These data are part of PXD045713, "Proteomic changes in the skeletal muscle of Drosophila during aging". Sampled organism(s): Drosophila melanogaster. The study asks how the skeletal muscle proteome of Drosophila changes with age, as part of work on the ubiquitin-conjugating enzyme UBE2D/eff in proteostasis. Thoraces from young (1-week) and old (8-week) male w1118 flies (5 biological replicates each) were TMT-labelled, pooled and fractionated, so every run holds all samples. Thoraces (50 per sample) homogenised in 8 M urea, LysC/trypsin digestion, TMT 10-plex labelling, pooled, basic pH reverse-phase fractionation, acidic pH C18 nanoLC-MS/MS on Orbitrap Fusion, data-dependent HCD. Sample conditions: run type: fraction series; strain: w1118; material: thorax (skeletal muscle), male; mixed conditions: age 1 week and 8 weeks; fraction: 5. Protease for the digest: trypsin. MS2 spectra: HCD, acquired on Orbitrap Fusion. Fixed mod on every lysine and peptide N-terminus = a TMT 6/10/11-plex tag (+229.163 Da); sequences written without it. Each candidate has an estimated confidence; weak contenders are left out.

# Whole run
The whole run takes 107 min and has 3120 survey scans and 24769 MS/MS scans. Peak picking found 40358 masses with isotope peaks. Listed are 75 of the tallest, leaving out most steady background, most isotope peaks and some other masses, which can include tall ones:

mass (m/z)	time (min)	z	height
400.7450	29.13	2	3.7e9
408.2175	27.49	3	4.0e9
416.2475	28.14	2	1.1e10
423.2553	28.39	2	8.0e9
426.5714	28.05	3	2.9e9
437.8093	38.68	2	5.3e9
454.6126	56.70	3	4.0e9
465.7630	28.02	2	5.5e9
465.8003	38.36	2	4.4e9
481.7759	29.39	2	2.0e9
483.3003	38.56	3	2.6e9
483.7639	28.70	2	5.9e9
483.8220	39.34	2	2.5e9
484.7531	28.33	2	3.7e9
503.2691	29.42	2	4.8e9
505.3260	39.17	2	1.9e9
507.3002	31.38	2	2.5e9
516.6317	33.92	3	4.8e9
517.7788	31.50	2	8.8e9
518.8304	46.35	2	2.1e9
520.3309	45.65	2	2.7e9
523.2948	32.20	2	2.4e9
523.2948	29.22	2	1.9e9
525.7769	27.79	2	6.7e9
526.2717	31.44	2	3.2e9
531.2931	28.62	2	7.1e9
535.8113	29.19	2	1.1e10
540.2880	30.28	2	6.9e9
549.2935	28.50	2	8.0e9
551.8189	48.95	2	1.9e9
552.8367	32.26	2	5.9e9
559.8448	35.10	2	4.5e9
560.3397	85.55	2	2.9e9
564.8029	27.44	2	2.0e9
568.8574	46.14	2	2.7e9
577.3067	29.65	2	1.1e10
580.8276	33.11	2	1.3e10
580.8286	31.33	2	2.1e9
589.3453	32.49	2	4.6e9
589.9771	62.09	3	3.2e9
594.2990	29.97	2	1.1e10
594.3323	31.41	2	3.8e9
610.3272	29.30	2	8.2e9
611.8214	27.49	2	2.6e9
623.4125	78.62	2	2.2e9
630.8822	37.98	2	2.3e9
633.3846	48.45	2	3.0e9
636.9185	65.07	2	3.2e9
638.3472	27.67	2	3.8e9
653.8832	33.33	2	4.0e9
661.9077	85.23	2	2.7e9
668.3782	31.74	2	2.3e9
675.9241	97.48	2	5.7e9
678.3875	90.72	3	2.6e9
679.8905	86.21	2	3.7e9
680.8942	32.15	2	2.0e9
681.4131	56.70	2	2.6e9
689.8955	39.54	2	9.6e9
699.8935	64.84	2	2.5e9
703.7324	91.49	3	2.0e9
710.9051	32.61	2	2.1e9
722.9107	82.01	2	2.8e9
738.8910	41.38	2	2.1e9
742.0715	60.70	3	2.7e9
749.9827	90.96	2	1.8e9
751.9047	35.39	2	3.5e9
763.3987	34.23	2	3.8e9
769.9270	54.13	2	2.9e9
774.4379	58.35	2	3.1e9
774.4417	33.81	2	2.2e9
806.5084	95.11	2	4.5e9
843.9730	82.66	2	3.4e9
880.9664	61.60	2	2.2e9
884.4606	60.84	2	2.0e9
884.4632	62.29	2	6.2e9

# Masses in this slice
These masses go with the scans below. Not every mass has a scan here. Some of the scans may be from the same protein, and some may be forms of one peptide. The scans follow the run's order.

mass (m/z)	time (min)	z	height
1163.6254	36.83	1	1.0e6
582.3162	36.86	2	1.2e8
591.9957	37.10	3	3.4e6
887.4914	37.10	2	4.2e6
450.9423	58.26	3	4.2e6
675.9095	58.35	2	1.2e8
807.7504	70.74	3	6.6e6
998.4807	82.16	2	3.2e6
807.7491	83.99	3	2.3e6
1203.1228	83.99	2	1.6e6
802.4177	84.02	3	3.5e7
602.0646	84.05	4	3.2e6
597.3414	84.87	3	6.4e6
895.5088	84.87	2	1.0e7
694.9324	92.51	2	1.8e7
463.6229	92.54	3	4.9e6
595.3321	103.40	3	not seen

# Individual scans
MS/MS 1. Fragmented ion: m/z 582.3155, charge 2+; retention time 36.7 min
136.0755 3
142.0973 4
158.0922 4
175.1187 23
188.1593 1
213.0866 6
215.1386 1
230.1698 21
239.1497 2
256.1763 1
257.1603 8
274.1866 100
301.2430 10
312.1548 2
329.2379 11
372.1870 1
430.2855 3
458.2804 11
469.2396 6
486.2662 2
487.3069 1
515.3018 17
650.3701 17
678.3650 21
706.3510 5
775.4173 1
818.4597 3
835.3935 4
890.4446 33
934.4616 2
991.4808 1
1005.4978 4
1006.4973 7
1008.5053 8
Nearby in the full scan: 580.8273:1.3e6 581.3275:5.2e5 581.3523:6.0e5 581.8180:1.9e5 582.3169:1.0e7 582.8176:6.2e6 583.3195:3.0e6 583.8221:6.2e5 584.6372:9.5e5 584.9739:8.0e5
Peptide call: VEGYPDVR
Match confidence: secure
Other candidates: none found
Protein: Uncharacterized protein, isoform T (10737, B7YZL3)
Peak assignments:
175.1187: y1
274.1866: y2
486.2662: y4
706.3510: y6
835.3935: y7
329.2379: b1
458.2804: b2
515.3018: b3
678.3650: b4
775.4173: b5
890.4446: b6
158.0922: y1-NH3
256.1763: y2-H2O
257.1603: y2-NH3
372.1870: y3-NH3
469.2396: y4-NH3
301.2430: a1
430.2855: a2
487.3069: a3
650.3701: a4
213.0866: int PD
312.1548: int PDV
136.0755: immonium Y
230.1698: whole tag

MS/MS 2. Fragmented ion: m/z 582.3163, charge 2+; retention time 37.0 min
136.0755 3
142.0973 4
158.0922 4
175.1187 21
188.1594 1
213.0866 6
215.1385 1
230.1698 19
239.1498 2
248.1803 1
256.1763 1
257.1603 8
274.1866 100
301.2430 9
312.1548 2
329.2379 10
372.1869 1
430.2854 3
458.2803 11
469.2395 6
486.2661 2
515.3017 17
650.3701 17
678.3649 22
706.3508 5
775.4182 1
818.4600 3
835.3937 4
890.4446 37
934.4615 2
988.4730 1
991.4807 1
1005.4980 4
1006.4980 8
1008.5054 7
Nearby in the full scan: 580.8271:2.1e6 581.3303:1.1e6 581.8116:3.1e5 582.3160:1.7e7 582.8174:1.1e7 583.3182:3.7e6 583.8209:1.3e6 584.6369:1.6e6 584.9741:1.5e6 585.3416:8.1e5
Same precursor as scan 1 and at about the same time. The peaks in common include that scan's b4, b5, b6, y1, y2, y4, y6 and y7.
Peptide call: VEGYPDVR
Match confidence: secure
Other candidates: none found
Protein: Uncharacterized protein, isoform T (10737, B7YZL3)
Peak assignments:
175.1187: y1
274.1866: y2
486.2661: y4
706.3508: y6
835.3937: y7
329.2379: b1
458.2803: b2
515.3017: b3
678.3649: b4
775.4182: b5
890.4446: b6
158.0922: y1-NH3
256.1763: y2-H2O
257.1603: y2-NH3
372.1869: y3-NH3
469.2395: y4-NH3
301.2430: a1
430.2854: a2
650.3701: a4
213.0866: int PD
312.1548: int PDV
136.0755: immonium Y
230.1698: whole tag

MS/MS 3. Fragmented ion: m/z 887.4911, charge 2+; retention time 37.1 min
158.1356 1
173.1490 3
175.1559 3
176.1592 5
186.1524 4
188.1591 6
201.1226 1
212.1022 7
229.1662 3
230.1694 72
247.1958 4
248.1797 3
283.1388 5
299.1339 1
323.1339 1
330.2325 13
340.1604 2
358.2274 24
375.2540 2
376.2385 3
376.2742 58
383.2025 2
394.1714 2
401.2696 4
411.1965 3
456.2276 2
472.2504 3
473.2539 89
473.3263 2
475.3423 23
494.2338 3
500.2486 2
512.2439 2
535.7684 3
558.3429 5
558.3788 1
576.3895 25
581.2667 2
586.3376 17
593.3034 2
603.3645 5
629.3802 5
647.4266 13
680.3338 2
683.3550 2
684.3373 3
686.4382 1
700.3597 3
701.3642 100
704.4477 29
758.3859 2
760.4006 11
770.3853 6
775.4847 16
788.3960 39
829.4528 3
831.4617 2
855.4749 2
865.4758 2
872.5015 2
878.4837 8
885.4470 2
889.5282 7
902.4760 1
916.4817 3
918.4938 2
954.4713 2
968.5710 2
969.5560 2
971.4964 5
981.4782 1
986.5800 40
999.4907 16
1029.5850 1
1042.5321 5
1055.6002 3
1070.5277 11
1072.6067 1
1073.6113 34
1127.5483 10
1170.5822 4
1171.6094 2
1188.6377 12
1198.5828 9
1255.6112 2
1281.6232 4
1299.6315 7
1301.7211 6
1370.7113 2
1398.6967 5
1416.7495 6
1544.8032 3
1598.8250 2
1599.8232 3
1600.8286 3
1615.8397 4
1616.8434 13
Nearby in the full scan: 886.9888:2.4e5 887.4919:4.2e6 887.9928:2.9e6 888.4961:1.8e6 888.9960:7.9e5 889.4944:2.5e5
Peptide call: QDIDSPNAGATVK
Match confidence: secure
Other candidates: none found
Protein: Heterogeneous nuclear ribonucleoprotein A1 (Hrb98DE, P07909)
Peak assignments:
376.2742: y1
475.3423: y2
576.3895: y3
647.4266: y4
704.4477: y5
775.4847: y6
889.5282: y7
986.5800: y8
1073.6113: y9
1188.6377: y10
1301.7211: y11
1416.7495: y12
358.2274: b1
473.2539: b2
586.3376: b3
701.3642: b4
788.3960: b5
885.4470: b6
999.4907: b7
1070.5277: b8
1127.5483: b9
1198.5828: b10
1299.6315: b11
1398.6967: b12
558.3788: y3-H2O
686.4382: y5-H2O
872.5015: y7-NH3
968.5710: y8-H2O
969.5560: y8-NH3
1055.6002: y9-H2O
1171.6094: y10-NH3
700.3597: y12-NH3²⁺
456.2276: b2-NH3
683.3550: b4-H2O
684.3373: b4-NH3
770.3853: b5-H2O
981.4782: b7-H2O
1281.6232: b11-H2O
330.2325: a1
558.3429: a3
760.4006: a5
971.4964: a7
1042.5321: a8
1370.7113: a12
878.4837: prec-H2O²⁺
201.1226: int TV
212.1022: int PN
283.1388: int PNA
299.1339: int SPN
340.1604: int PNAG
411.1965: int PNAGA
512.2439: int PNAGAT
230.1694: whole tag

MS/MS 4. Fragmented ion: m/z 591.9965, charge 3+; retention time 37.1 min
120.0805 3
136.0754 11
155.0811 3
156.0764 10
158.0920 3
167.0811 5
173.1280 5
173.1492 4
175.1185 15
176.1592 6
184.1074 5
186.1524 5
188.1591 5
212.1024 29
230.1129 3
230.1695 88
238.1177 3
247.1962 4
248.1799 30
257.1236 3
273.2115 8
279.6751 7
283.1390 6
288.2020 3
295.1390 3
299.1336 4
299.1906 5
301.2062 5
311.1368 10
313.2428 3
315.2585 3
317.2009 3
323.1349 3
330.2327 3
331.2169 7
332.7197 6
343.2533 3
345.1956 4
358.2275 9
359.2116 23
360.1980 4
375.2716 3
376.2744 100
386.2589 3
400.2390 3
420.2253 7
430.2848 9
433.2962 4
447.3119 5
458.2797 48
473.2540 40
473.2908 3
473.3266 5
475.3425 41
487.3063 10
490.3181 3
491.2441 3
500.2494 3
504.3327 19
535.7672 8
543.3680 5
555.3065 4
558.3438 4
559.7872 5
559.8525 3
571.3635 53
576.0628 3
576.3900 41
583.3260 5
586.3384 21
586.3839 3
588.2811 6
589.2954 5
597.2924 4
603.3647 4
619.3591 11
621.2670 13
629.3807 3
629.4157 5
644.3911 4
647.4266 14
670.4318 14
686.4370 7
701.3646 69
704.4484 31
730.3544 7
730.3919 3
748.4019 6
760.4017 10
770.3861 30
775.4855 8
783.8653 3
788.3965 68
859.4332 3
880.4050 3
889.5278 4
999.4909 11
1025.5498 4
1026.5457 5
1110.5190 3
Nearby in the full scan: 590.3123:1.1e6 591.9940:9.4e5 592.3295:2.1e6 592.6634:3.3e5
The same neutral mass as scan 3, at another charge and at about the same time. Shared peaks include scan 3's b7, y1, y2, y3, y4, y5, y6 and y7.
Peptide call: QDIDSPNAGATVK
Match confidence: secure
Other candidates: none found
Protein: Heterogeneous nuclear ribonucleoprotein A1 (Hrb98DE, P07909)
Peak assignments:
376.2744: y1
475.3425: y2
576.3900: y3
647.4266: y4
704.4484: y5
775.4855: y6
889.5278: y7
358.2275: b1
473.2540: b2
586.3384: b3
701.3646: b4
788.3965: b5
999.4909: b7
629.4157: y4-H2O
686.4370: y5-H2O
770.3861: b5-H2O
1110.5190: b9-NH3
330.2327: a1
558.3438: a3
760.4017: a5
184.1074: int PN-CO
212.1024: int PN
230.1129: int GAT
283.1390: int PNA
299.1336: int SPN
230.1695: whole tag

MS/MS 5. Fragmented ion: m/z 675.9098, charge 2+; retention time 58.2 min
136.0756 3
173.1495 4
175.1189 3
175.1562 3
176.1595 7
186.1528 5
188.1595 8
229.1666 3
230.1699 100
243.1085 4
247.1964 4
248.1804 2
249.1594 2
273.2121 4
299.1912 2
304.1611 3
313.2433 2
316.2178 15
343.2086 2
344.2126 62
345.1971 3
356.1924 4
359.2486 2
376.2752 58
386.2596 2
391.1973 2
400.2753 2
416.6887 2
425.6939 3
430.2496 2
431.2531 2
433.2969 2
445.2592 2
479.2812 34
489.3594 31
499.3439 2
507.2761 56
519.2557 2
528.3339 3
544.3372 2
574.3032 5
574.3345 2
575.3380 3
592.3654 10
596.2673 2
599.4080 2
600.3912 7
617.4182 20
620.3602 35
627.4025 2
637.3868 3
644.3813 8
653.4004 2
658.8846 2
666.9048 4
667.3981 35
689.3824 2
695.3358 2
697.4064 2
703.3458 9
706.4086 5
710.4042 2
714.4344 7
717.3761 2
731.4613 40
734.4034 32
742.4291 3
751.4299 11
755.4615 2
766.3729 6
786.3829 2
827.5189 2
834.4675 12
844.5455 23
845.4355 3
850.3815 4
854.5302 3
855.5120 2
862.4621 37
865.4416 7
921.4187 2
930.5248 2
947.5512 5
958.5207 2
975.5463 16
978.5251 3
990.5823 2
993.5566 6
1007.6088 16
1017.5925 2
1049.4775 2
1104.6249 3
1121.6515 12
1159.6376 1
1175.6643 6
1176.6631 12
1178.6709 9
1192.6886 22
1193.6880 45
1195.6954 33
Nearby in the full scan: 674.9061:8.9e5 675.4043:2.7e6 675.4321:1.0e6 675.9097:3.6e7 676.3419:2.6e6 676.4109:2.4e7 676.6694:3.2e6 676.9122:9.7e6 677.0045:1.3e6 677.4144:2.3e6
Peptide call: NYLNQLK
Match confidence: secure
Other candidates: none found
Protein: Carboxypeptidase (anon-WO02059370.13, Q9VDT5)
Peak assignments:
376.2752: y1
489.3594: y2
617.4182: y3
731.4613: y4
844.5455: y5
1007.6088: y6
344.2126: b1
507.2761: b2
620.3602: b3
734.4034: b4
862.4621: b5
975.5463: b6
359.2486: y1-NH3
599.4080: y3-H2O
600.3912: y3-NH3
714.4344: y4-NH3
827.5189: y5-NH3
990.5823: y6-NH3
717.3761: b4-NH3
845.4355: b5-NH3
958.5207: b6-NH3
316.2178: a1
479.2812: a2
592.3654: a3
706.4086: a4
834.4675: a5
947.5512: a6
666.9048: prec-H2O²⁺
667.3981: prec-NH3²⁺
243.1085: int NQ
356.1924: int LNQ
391.1973: int YLN
519.2557: int YLNQ
136.0756: immonium Y
230.1699: whole tag
Likely interfering peptide: TNEEM[Oxidation]AQIVAVYEER [z=3] - y1 175.1189, y2 304.1611, b2 445.2592, b3 574.3032, y4 596.2673, y5 695.3358, b4 703.3458, y6 766.3729, b5 850.3815, y7 865.4416, b6 921.4187, y8 978.5251, b7 1049.4775

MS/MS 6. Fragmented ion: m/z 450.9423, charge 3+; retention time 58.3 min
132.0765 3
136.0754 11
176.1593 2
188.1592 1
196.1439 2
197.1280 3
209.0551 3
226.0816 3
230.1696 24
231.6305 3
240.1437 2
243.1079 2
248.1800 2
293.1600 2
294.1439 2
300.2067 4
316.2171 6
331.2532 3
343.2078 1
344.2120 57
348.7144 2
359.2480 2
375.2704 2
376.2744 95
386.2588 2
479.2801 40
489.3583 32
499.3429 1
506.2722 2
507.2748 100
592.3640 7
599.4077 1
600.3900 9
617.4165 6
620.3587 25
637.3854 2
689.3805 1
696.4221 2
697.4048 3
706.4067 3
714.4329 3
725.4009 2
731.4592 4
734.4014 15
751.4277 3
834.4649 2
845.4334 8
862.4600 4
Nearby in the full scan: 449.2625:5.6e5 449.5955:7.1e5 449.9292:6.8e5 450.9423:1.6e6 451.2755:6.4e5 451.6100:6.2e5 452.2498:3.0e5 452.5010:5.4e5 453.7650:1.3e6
Same neutral mass as scan 5, in a different charge state and at about the same time. The peaks in common include scan 5's b2, b3, b4, b5, y1, y2, y3 and y4.
Peptide call: NYLNQLK
Match confidence: secure
Other candidates: none found
Protein: Carboxypeptidase (anon-WO02059370.13, Q9VDT5)
Peak assignments:
376.2744: y1
489.3583: y2
617.4165: y3
731.4592: y4
344.2120: b1
507.2748: b2
620.3587: b3
734.4014: b4
862.4600: b5
359.2480: y1-NH3
599.4077: y3-H2O
600.3900: y3-NH3
714.4329: y4-NH3
845.4334: b5-NH3
316.2171: a1
479.2801: a2
592.3640: a3
706.4067: a4
834.4649: a5
243.1079: int NQ
136.0754: immonium Y
230.1696: whole tag

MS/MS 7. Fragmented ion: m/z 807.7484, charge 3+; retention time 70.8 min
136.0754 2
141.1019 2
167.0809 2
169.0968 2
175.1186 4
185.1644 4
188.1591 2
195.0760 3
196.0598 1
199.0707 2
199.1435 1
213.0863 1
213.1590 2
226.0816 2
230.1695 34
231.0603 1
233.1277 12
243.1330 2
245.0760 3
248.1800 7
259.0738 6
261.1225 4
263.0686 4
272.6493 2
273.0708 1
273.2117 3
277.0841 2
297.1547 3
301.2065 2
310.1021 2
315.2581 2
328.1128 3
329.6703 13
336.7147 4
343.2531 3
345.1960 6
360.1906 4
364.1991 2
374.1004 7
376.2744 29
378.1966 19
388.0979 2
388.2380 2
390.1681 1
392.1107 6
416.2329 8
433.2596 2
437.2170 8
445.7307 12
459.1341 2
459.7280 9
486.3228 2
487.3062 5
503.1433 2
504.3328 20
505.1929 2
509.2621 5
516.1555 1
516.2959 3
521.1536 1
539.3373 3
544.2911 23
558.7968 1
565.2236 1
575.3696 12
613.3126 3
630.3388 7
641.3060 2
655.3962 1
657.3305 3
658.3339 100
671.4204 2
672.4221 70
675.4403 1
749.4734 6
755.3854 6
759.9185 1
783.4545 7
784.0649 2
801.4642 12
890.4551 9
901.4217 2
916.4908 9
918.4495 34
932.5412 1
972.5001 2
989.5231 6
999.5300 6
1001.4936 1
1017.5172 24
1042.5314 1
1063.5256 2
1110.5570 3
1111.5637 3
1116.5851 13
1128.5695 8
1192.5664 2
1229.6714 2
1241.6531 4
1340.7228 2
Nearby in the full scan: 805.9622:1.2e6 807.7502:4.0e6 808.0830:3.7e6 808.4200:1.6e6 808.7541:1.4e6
Peptide call: DAQNPYVVIEM[Oxidation]DEPAQK
Match confidence: secure
Other candidates: none found
Protein: Uncharacterized protein, isoform T (10737, B7YZL3)
Peak assignments:
376.2744: y1
504.3328: y2
575.3696: y3
672.4221: y4
336.7147: y4²⁺
801.4642: y5
916.4908: y6
1063.5256: y7
1192.5664: y8
345.1960: b1
416.2329: b2
544.2911: b3
658.3339: b4
755.3854: b5
918.4495: b6
1017.5172: b7
1116.5851: b8
1229.6714: b9
486.3228: y2-H2O
487.3062: y2-NH3
655.3962: y4-NH3
783.4545: y5-H2O
999.5300: y7-CH4SO
1128.5695: y8-CH4SO
1241.6531: y9-CH4SO
1340.7228: y10-CH4SO
641.3060: b4-NH3
901.4217: b6-NH3
388.2380: a2
516.2959: a3
630.3388: a4
890.4551: a6
989.5231: a7
141.1019: int PA-CO
169.0968: int PA
185.1644: int VI-CO
199.1435: int VV
213.1590: int VI
233.1277: int PY-CO
243.1330: int IE
245.0760: int DE
259.0738: int EM[Oxidation]-H2O
261.1225: int PY
263.0686: int M[Oxidation]D
277.0841: int EM[Oxidation]
297.1547: int PAQ
360.1906: int PYV
374.1004: int EM[Oxidation]D-H2O
390.1681: int IEM[Oxidation]
392.1107: int EM[Oxidation]D
505.1929: int IEM[Oxidation]D
521.1536: int EM[Oxidation]DE
136.0754: immonium Y
230.1695: whole tag

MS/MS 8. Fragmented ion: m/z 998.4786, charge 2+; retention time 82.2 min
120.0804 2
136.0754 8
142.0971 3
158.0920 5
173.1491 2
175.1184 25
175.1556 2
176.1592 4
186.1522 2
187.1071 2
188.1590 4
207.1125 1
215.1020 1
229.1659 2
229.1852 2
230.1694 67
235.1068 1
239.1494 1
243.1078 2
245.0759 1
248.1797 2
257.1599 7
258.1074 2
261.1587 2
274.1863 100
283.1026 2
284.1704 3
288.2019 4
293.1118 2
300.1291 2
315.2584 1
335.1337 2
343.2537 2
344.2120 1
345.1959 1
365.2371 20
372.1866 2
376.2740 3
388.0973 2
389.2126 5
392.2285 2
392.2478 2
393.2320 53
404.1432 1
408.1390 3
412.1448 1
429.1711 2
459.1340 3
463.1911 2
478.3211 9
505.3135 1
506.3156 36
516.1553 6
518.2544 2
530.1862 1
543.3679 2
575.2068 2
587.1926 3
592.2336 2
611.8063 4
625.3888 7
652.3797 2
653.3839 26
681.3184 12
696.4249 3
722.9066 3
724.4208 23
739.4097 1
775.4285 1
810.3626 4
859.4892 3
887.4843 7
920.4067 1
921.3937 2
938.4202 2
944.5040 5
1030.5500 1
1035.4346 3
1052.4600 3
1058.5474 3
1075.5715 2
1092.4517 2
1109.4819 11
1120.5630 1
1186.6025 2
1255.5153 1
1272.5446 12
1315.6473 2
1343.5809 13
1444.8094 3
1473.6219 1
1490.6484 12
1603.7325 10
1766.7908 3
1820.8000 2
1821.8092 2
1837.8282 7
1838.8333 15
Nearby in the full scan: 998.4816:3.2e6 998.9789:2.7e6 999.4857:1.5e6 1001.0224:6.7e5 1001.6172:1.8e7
Peptide call: YLFAYGNQEYEDVR
Match confidence: probable
Other candidates: none found
Protein: Glutathione S-transferase S1 (GstS1, P41043)
Peak assignments:
175.1184: y1
274.1863: y2
389.2126: y3
518.2544: y4
681.3184: y5
810.3626: y6
938.4202: y7
1052.4600: y8
1109.4819: y9
1272.5446: y10
1343.5809: y11
1490.6484: y12
1603.7325: y13
393.2320: b1
506.3156: b2
653.3839: b3
724.4208: b4
887.4843: b5
944.5040: b6
1058.5474: b7
1186.6025: b8
1315.6473: b9
158.0920: y1-NH3
257.1599: y2-NH3
372.1866: y3-NH3
920.4067: y7-H2O
921.3937: y7-NH3
1035.4346: y8-NH3
1092.4517: y9-NH3
1255.5153: y10-NH3
1473.6219: y12-NH3
365.2371: a1
478.3211: a2
625.3888: a3
696.4249: a4
859.4892: a5
1030.5500: a7
187.1071: int DV-CO
207.1125: int AY-CO
215.1020: int DV
235.1068: int AY
243.1078: int NQ
245.0759: int ED
258.1074: int QE
261.1587: int LF
293.1118: int EY
300.1291: int GNQ
335.1337: int YGN
408.1390: int YED
429.1711: int GNQE
463.1911: int YGNQ
120.0804: immonium F
136.0754: immonium Y
230.1694: whole tag

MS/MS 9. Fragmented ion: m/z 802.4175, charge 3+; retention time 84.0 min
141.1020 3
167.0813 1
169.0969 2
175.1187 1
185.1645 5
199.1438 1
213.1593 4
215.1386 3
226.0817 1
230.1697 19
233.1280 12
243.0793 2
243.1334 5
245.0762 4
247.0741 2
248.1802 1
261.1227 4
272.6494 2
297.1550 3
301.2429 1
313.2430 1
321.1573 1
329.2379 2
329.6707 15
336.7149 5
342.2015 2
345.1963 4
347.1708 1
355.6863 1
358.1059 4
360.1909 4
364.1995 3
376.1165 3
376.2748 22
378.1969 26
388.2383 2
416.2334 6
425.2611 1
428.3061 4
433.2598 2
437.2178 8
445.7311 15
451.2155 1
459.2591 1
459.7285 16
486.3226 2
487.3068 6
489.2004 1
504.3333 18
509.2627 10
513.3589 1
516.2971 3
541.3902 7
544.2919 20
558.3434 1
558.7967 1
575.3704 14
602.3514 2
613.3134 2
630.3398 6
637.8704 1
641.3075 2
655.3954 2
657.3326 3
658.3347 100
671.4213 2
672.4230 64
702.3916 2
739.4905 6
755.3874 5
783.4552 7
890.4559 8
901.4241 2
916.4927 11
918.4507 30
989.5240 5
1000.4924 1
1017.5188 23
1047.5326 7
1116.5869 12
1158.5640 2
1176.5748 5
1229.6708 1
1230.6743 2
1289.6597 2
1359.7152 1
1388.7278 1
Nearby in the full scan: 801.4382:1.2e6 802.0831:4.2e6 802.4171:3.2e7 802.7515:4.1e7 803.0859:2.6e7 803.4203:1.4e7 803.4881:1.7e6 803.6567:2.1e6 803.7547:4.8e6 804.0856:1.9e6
Against scan 7, this peptide measures about 15.99 Da lighter. The peaks in common include that scan's b8, b9, y1, y2, y3, y4, y4²⁺ and y6. Shifted by that mass: that scan's y7 to 1047.5326, y8 to 1176.5748.
Peptide call: DAQNPYVVIEMDEPAQK
Match confidence: secure
Other candidates: none found
Protein: Uncharacterized protein, isoform T (10737, B7YZL3)
Peak assignments:
376.2748: y1
504.3333: y2
575.3704: y3
672.4230: y4
336.7149: y4²⁺
916.4927: y6
1047.5326: y7
1176.5748: y8
1289.6597: y9
1388.7278: y10
345.1963: b1
416.2334: b2
544.2919: b3
658.3347: b4
755.3874: b5
918.4507: b6
1017.5188: b7
1116.5869: b8
1229.6708: b9
486.3226: y2-H2O
487.3068: y2-NH3
558.3434: y3-NH3
655.3954: y4-NH3
783.4552: y5-H2O
1158.5640: y8-H2O
641.3075: b4-NH3
901.4241: b6-NH3
1000.4924: b7-NH3
388.2383: a2
516.2971: a3
630.3398: a4
890.4559: a6
989.5240: a7
141.1020: int PA-CO
169.0969: int PA
185.1645: int VI-CO
199.1438: int VV
213.1593: int VI
215.1386: int IE-CO
233.1280: int PY-CO
243.1334: int IE
245.0762: int DE
247.0741: int MD
261.1227: int PY
297.1550: int PAQ
342.2015: int VIE
358.1059: int EMD-H2O
360.1909: int PYV
376.1165: int EMD
459.2591: int PYVV
489.2004: int IEMD
230.1697: whole tag
1230.6743: b9 isotope

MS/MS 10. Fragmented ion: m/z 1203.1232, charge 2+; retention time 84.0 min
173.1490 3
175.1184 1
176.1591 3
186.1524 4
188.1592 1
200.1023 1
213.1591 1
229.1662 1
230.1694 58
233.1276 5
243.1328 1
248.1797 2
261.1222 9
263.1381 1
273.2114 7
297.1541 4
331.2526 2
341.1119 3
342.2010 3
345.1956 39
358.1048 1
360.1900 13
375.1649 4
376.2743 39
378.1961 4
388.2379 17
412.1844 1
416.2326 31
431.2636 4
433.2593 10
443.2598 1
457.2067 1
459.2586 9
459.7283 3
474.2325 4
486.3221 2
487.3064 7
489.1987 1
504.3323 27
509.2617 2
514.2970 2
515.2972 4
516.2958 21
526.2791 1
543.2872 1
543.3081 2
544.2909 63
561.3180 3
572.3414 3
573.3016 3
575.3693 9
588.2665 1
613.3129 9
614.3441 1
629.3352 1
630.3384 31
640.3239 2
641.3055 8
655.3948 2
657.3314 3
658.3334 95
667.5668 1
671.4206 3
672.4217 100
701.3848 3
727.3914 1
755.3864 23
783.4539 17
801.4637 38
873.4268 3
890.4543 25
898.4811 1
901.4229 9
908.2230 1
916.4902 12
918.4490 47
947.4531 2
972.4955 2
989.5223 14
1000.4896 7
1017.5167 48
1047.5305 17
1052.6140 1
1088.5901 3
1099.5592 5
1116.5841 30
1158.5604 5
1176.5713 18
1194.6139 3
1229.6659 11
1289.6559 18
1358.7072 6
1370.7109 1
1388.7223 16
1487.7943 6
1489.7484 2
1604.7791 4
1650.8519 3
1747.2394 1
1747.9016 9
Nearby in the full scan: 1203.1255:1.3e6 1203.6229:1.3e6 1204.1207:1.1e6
The same neutral mass as scan 9, at another charge and at about the same time. Shared peaks include scan 9's y2, y3, y4, y6, y7, y8, y9 and y10.
Peptide call: DAQNPYVVIEMDEPAQK
Match confidence: secure
Other candidates: none found
Protein: Uncharacterized protein, isoform T (10737, B7YZL3)
Peak assignments:
376.2743: y1
504.3323: y2
575.3693: y3
672.4217: y4
801.4637: y5
916.4902: y6
1047.5305: y7
1176.5713: y8
1289.6559: y9
1388.7223: y10
1487.7943: y11
1650.8519: y12
1747.9016: y13
345.1956: b1
416.2326: b2
544.2909: b3
658.3334: b4
755.3864: b5
918.4490: b6
1017.5167: b7
1116.5841: b8
1229.6659: b9
1358.7072: b10
1489.7484: b11
1604.7791: b12
486.3221: y2-H2O
487.3064: y2-NH3
655.3948: y4-NH3
783.4539: y5-H2O
898.4811: y6-H2O
1158.5604: y8-H2O
1370.7109: y10-H2O
526.2791: b3-H2O
640.3239: b4-H2O
641.3055: b4-NH3
901.4229: b6-NH3
1000.4896: b7-NH3
1099.5592: b8-NH3
388.2379: a2
516.2958: a3
630.3384: a4
727.3914: a5
890.4543: a6
989.5223: a7
1088.5901: a8
1194.6139: prec-NH3²⁺
200.1023: int AQ
213.1591: int VI
233.1276: int PY-CO
243.1328: int IE
261.1222: int PY
263.1381: int YV
297.1541: int PAQ
342.2010: int VIE
360.1900: int PYV
375.1649: int NPY
459.2586: int PYVV
474.2325: int NPYV
489.1987: int IEMD
572.3414: int PYVVI
701.3848: int PYVVIE
230.1694: whole tag

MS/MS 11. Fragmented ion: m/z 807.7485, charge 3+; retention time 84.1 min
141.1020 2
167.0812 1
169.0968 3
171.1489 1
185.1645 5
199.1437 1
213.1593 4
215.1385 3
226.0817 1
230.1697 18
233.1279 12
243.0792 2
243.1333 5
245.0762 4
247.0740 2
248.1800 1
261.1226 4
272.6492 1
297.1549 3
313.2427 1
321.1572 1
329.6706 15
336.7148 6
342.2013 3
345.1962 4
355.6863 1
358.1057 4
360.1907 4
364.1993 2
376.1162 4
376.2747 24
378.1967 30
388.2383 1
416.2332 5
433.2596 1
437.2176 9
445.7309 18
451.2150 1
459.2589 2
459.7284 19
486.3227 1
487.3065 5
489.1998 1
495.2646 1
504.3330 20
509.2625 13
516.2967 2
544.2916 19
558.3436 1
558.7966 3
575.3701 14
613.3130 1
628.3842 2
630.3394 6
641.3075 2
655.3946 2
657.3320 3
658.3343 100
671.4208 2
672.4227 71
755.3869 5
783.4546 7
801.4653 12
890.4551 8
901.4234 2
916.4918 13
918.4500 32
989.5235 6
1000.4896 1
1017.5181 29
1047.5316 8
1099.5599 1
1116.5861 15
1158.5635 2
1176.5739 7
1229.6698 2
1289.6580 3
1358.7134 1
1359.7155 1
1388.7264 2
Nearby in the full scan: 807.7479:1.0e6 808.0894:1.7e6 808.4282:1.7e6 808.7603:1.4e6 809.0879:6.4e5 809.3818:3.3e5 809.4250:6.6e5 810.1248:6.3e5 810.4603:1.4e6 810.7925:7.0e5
The same precursor as scan 7, but 13 min later. Shared peaks include scan 7's b9, y1, y2, y3, y4, y4²⁺, y5 and y6.
Peptide call: DAQNPYVVIEM[Oxidation]DEPAQK
Match confidence: secure
Other candidates: none found
Protein: Uncharacterized protein, isoform T (10737, B7YZL3)
Peak assignments:
376.2747: y1
504.3330: y2
575.3701: y3
672.4227: y4
336.7148: y4²⁺
801.4653: y5
916.4918: y6
345.1962: b1
416.2332: b2
544.2916: b3
658.3343: b4
755.3869: b5
918.4500: b6
1017.5181: b7
1116.5861: b8
1229.6698: b9
1358.7134: b10
486.3227: y2-H2O
487.3065: y2-NH3
558.3436: y3-NH3
655.3946: y4-NH3
783.4546: y5-H2O
641.3075: b4-NH3
901.4234: b6-NH3
1000.4896: b7-NH3
1099.5599: b8-NH3
388.2383: a2
516.2967: a3
630.3394: a4
890.4551: a6
989.5235: a7
141.1020: int PA-CO
169.0968: int PA
171.1489: int VV-CO
185.1645: int VI-CO
199.1437: int VV
213.1593: int VI
215.1385: int IE-CO
233.1279: int PY-CO
243.1333: int IE
245.0762: int DE
261.1226: int PY
297.1549: int PAQ
342.2013: int VIE
360.1907: int PYV
459.2589: int PYVV
230.1697: whole tag
1359.7155: b10 isotope

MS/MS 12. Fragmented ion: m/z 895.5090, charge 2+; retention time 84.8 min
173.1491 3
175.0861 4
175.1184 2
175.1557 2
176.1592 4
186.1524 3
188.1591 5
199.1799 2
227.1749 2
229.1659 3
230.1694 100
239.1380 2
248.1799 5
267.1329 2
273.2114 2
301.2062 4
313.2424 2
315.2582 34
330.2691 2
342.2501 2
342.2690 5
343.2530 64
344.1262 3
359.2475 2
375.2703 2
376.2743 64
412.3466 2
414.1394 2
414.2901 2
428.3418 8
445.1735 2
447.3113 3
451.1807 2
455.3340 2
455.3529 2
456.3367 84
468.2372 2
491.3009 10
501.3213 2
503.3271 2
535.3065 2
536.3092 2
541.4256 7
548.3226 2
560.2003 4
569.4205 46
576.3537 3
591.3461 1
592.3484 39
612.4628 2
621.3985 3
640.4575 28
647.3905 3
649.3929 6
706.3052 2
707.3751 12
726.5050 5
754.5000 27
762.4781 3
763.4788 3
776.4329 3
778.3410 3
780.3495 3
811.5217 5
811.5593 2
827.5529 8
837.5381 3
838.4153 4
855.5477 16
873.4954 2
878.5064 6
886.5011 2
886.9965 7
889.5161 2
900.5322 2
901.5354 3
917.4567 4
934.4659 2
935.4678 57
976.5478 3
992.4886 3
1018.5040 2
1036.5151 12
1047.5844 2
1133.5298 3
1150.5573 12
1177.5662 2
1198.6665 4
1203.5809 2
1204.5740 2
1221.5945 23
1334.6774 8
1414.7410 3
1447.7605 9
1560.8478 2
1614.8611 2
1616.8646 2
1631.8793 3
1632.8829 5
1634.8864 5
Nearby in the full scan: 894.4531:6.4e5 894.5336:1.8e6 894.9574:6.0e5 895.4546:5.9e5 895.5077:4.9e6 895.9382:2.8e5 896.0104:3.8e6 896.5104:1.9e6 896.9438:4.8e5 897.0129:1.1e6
Peptide call: ILIANTPMDTDK
Match confidence: secure
Other candidates: none found
Protein: T-complex protein 1 subunit beta (CCT2, Q9W392)
Peak assignments:
376.2743: y1
491.3009: y2
592.3484: y3
707.3751: y4
838.4153: y5
935.4678: y6
468.2372: y6²⁺
1036.5151: y7
1150.5573: y8
1221.5945: y9
1334.6774: y10
1447.7605: y11
343.2530: b1
456.3367: b2
569.4205: b3
640.4575: b4
754.5000: b5
855.5477: b6
1198.6665: b9
1414.7410: b11
359.2475: y1-NH3
917.4567: y6-H2O
1018.5040: y7-H2O
1133.5298: y8-NH3
1203.5809: y9-H2O
1204.5740: y9-NH3
837.5381: b6-H2O
315.2582: a1
428.3418: a2
541.4256: a3
612.4628: a4
726.5050: a5
827.5529: a6
886.5011: prec-H2O²⁺
886.9965: prec-NH3²⁺
199.1799: int LI-CO
227.1749: int LI
344.1262: int PMD
445.1735: int TPMD
560.2003: int PMDTD
230.1694: whole tag

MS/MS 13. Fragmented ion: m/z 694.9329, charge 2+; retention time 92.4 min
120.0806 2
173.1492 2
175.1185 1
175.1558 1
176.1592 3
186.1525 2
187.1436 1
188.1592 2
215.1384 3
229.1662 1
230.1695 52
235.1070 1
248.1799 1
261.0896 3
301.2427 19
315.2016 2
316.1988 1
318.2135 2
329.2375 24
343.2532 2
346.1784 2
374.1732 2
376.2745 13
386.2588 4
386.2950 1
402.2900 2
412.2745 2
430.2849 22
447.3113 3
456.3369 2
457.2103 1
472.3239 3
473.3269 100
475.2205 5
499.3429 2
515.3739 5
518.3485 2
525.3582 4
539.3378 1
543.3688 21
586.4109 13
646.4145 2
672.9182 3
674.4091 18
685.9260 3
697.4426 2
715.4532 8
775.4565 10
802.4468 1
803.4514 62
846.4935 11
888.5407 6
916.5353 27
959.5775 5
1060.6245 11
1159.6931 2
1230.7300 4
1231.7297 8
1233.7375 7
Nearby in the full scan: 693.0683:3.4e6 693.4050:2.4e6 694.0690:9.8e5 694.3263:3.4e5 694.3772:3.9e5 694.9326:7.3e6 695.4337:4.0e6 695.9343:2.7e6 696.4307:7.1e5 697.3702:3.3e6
Peptide call: VTLMEIPK
Match confidence: secure
Other candidates: none found
Protein: Eukaryotic translation initiation factor 3 subunit B (eIF3b, Q0E940)
Peak assignments:
376.2745: y1
473.3269: y2
586.4109: y3
715.4532: y4
846.4935: y5
959.5775: y6
1060.6245: y7
329.2375: b1
430.2849: b2
543.3688: b3
674.4091: b4
803.4514: b5
916.5353: b6
697.4426: y4-H2O
412.2745: b2-H2O
525.3582: b3-H2O
301.2427: a1
402.2900: a2
515.3739: a3
646.4145: a4
775.4565: a5
888.5407: a6
685.9260: prec-H2O²⁺
187.1436: int TL-CO
215.1384: int TL
261.0896: int ME
346.1784: int TLM
374.1732: int LME
475.2205: int TLME
230.1695: whole tag

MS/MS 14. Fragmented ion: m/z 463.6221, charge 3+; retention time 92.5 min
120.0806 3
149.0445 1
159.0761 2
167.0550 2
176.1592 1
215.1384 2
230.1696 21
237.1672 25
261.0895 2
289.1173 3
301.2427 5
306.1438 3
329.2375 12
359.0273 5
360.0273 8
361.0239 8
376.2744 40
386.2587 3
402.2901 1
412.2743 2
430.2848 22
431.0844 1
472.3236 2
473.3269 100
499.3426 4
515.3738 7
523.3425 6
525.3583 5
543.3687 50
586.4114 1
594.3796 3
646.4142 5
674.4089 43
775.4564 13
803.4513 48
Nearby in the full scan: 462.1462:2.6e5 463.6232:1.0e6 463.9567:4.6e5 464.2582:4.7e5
The same neutral mass as scan 13, at another charge and at about the same time. Shared peaks include that scan's b1, b2, b3, b4, b5, y1, y2 and y3.
Peptide call: VTLMEIPK
Match confidence: secure
Other candidates: none found
Protein: Eukaryotic translation initiation factor 3 subunit B (eIF3b, Q0E940)
Peak assignments:
376.2744: y1
473.3269: y2
237.1672: y2²⁺
586.4114: y3
329.2375: b1
430.2848: b2
543.3687: b3
674.4089: b4
803.4513: b5
412.2743: b2-H2O
525.3583: b3-H2O
301.2427: a1
402.2901: a2
515.3738: a3
646.4142: a4
775.4564: a5
215.1384: int TL
261.0895: int ME
230.1696: whole tag

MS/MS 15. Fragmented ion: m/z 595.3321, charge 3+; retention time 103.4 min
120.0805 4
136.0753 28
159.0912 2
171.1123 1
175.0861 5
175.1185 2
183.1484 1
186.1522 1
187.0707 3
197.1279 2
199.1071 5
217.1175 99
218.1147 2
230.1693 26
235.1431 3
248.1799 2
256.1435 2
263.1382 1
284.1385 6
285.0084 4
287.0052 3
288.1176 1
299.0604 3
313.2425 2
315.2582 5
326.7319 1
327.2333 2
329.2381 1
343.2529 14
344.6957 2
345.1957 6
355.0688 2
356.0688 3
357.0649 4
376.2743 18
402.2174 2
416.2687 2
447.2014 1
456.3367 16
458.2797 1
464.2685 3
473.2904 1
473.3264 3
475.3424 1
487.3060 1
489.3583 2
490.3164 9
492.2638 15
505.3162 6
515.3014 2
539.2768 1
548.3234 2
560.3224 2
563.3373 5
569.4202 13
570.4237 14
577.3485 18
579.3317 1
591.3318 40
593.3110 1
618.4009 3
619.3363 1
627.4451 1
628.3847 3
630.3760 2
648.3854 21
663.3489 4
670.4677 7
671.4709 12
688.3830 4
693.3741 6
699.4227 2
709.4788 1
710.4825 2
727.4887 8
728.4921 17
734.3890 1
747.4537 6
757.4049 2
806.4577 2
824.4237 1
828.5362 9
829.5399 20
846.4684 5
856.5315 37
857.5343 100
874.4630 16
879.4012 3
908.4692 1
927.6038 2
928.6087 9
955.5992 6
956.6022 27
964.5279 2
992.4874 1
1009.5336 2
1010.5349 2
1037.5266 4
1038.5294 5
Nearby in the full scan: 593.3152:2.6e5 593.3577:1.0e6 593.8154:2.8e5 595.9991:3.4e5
Peptide call: DFVPWYVASNK
Match confidence: secure
Other candidates: none found
Protein: Aminopeptidase (A9UNG9)
Peak assignments:
376.2743: y1
490.3164: y2
577.3485: y3
648.3854: y4
747.4537: y5
345.1957: b1
492.2638: b2
591.3318: b3
688.3830: b4
874.4630: b5
1037.5266: b6
473.2904: y2-NH3
560.3224: y3-NH3
630.3760: y4-H2O
464.2685: a2
563.3373: a3
846.4684: a5
1009.5336: a6
447.2014: int PWY
120.0805: immonium F
136.0753: immonium Y
159.0912: immonium W
230.1693: whole tag
1010.5349: a6 isotope

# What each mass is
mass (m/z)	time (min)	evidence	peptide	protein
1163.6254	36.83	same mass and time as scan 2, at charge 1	VEGYPDVR	Uncharacterized protein, isoform T (B7YZL3)
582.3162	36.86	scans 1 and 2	VEGYPDVR	Uncharacterized protein, isoform T (B7YZL3)
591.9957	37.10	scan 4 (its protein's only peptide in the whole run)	QDIDSPNAGATVK	Hrb98DE (rests on one peptide)
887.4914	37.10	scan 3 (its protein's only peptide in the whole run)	QDIDSPNAGATVK	Hrb98DE (rests on one peptide)
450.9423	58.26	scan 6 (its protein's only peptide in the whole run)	NYLNQLK	Carboxypeptidase (Q9VDT5) (rests on one peptide)
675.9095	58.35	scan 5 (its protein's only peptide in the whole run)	NYLNQLK	Carboxypeptidase (Q9VDT5) (rests on one peptide)
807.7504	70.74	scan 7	DAQNPYVVIEM[Oxidation]DEPAQK	Uncharacterized protein, isoform T (B7YZL3)
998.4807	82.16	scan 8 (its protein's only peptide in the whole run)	YLFAYGNQEYEDVR	GstS1 (rests on one peptide)
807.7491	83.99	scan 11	DAQNPYVVIEM[Oxidation]DEPAQK	Uncharacterized protein, isoform T (B7YZL3)
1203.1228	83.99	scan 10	DAQNPYVVIEMDEPAQK	Uncharacterized protein, isoform T (B7YZL3)
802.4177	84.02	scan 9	DAQNPYVVIEMDEPAQK	Uncharacterized protein, isoform T (B7YZL3)
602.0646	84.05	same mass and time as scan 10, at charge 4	DAQNPYVVIEMDEPAQK	Uncharacterized protein, isoform T (B7YZL3)
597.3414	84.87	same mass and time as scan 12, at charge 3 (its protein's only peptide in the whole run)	ILIANTPMDTDK	CCT2 (rests on one peptide)
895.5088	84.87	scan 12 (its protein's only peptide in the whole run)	ILIANTPMDTDK	CCT2 (rests on one peptide)
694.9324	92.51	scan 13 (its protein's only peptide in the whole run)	VTLMEIPK	eIF3b (rests on one peptide)
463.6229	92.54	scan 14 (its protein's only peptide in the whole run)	VTLMEIPK	eIF3b (rests on one peptide)
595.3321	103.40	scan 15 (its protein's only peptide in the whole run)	DFVPWYVASNK	Aminopeptidase (A9UNG9) (rests on one peptide)

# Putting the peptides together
- Scans 1, 2, 7, 9, 10 and 11: 2 peptides of Uncharacterized protein, isoform T (10737, B7YZL3). These scans cover residues 293-300 and 404-420 of its 955 residues.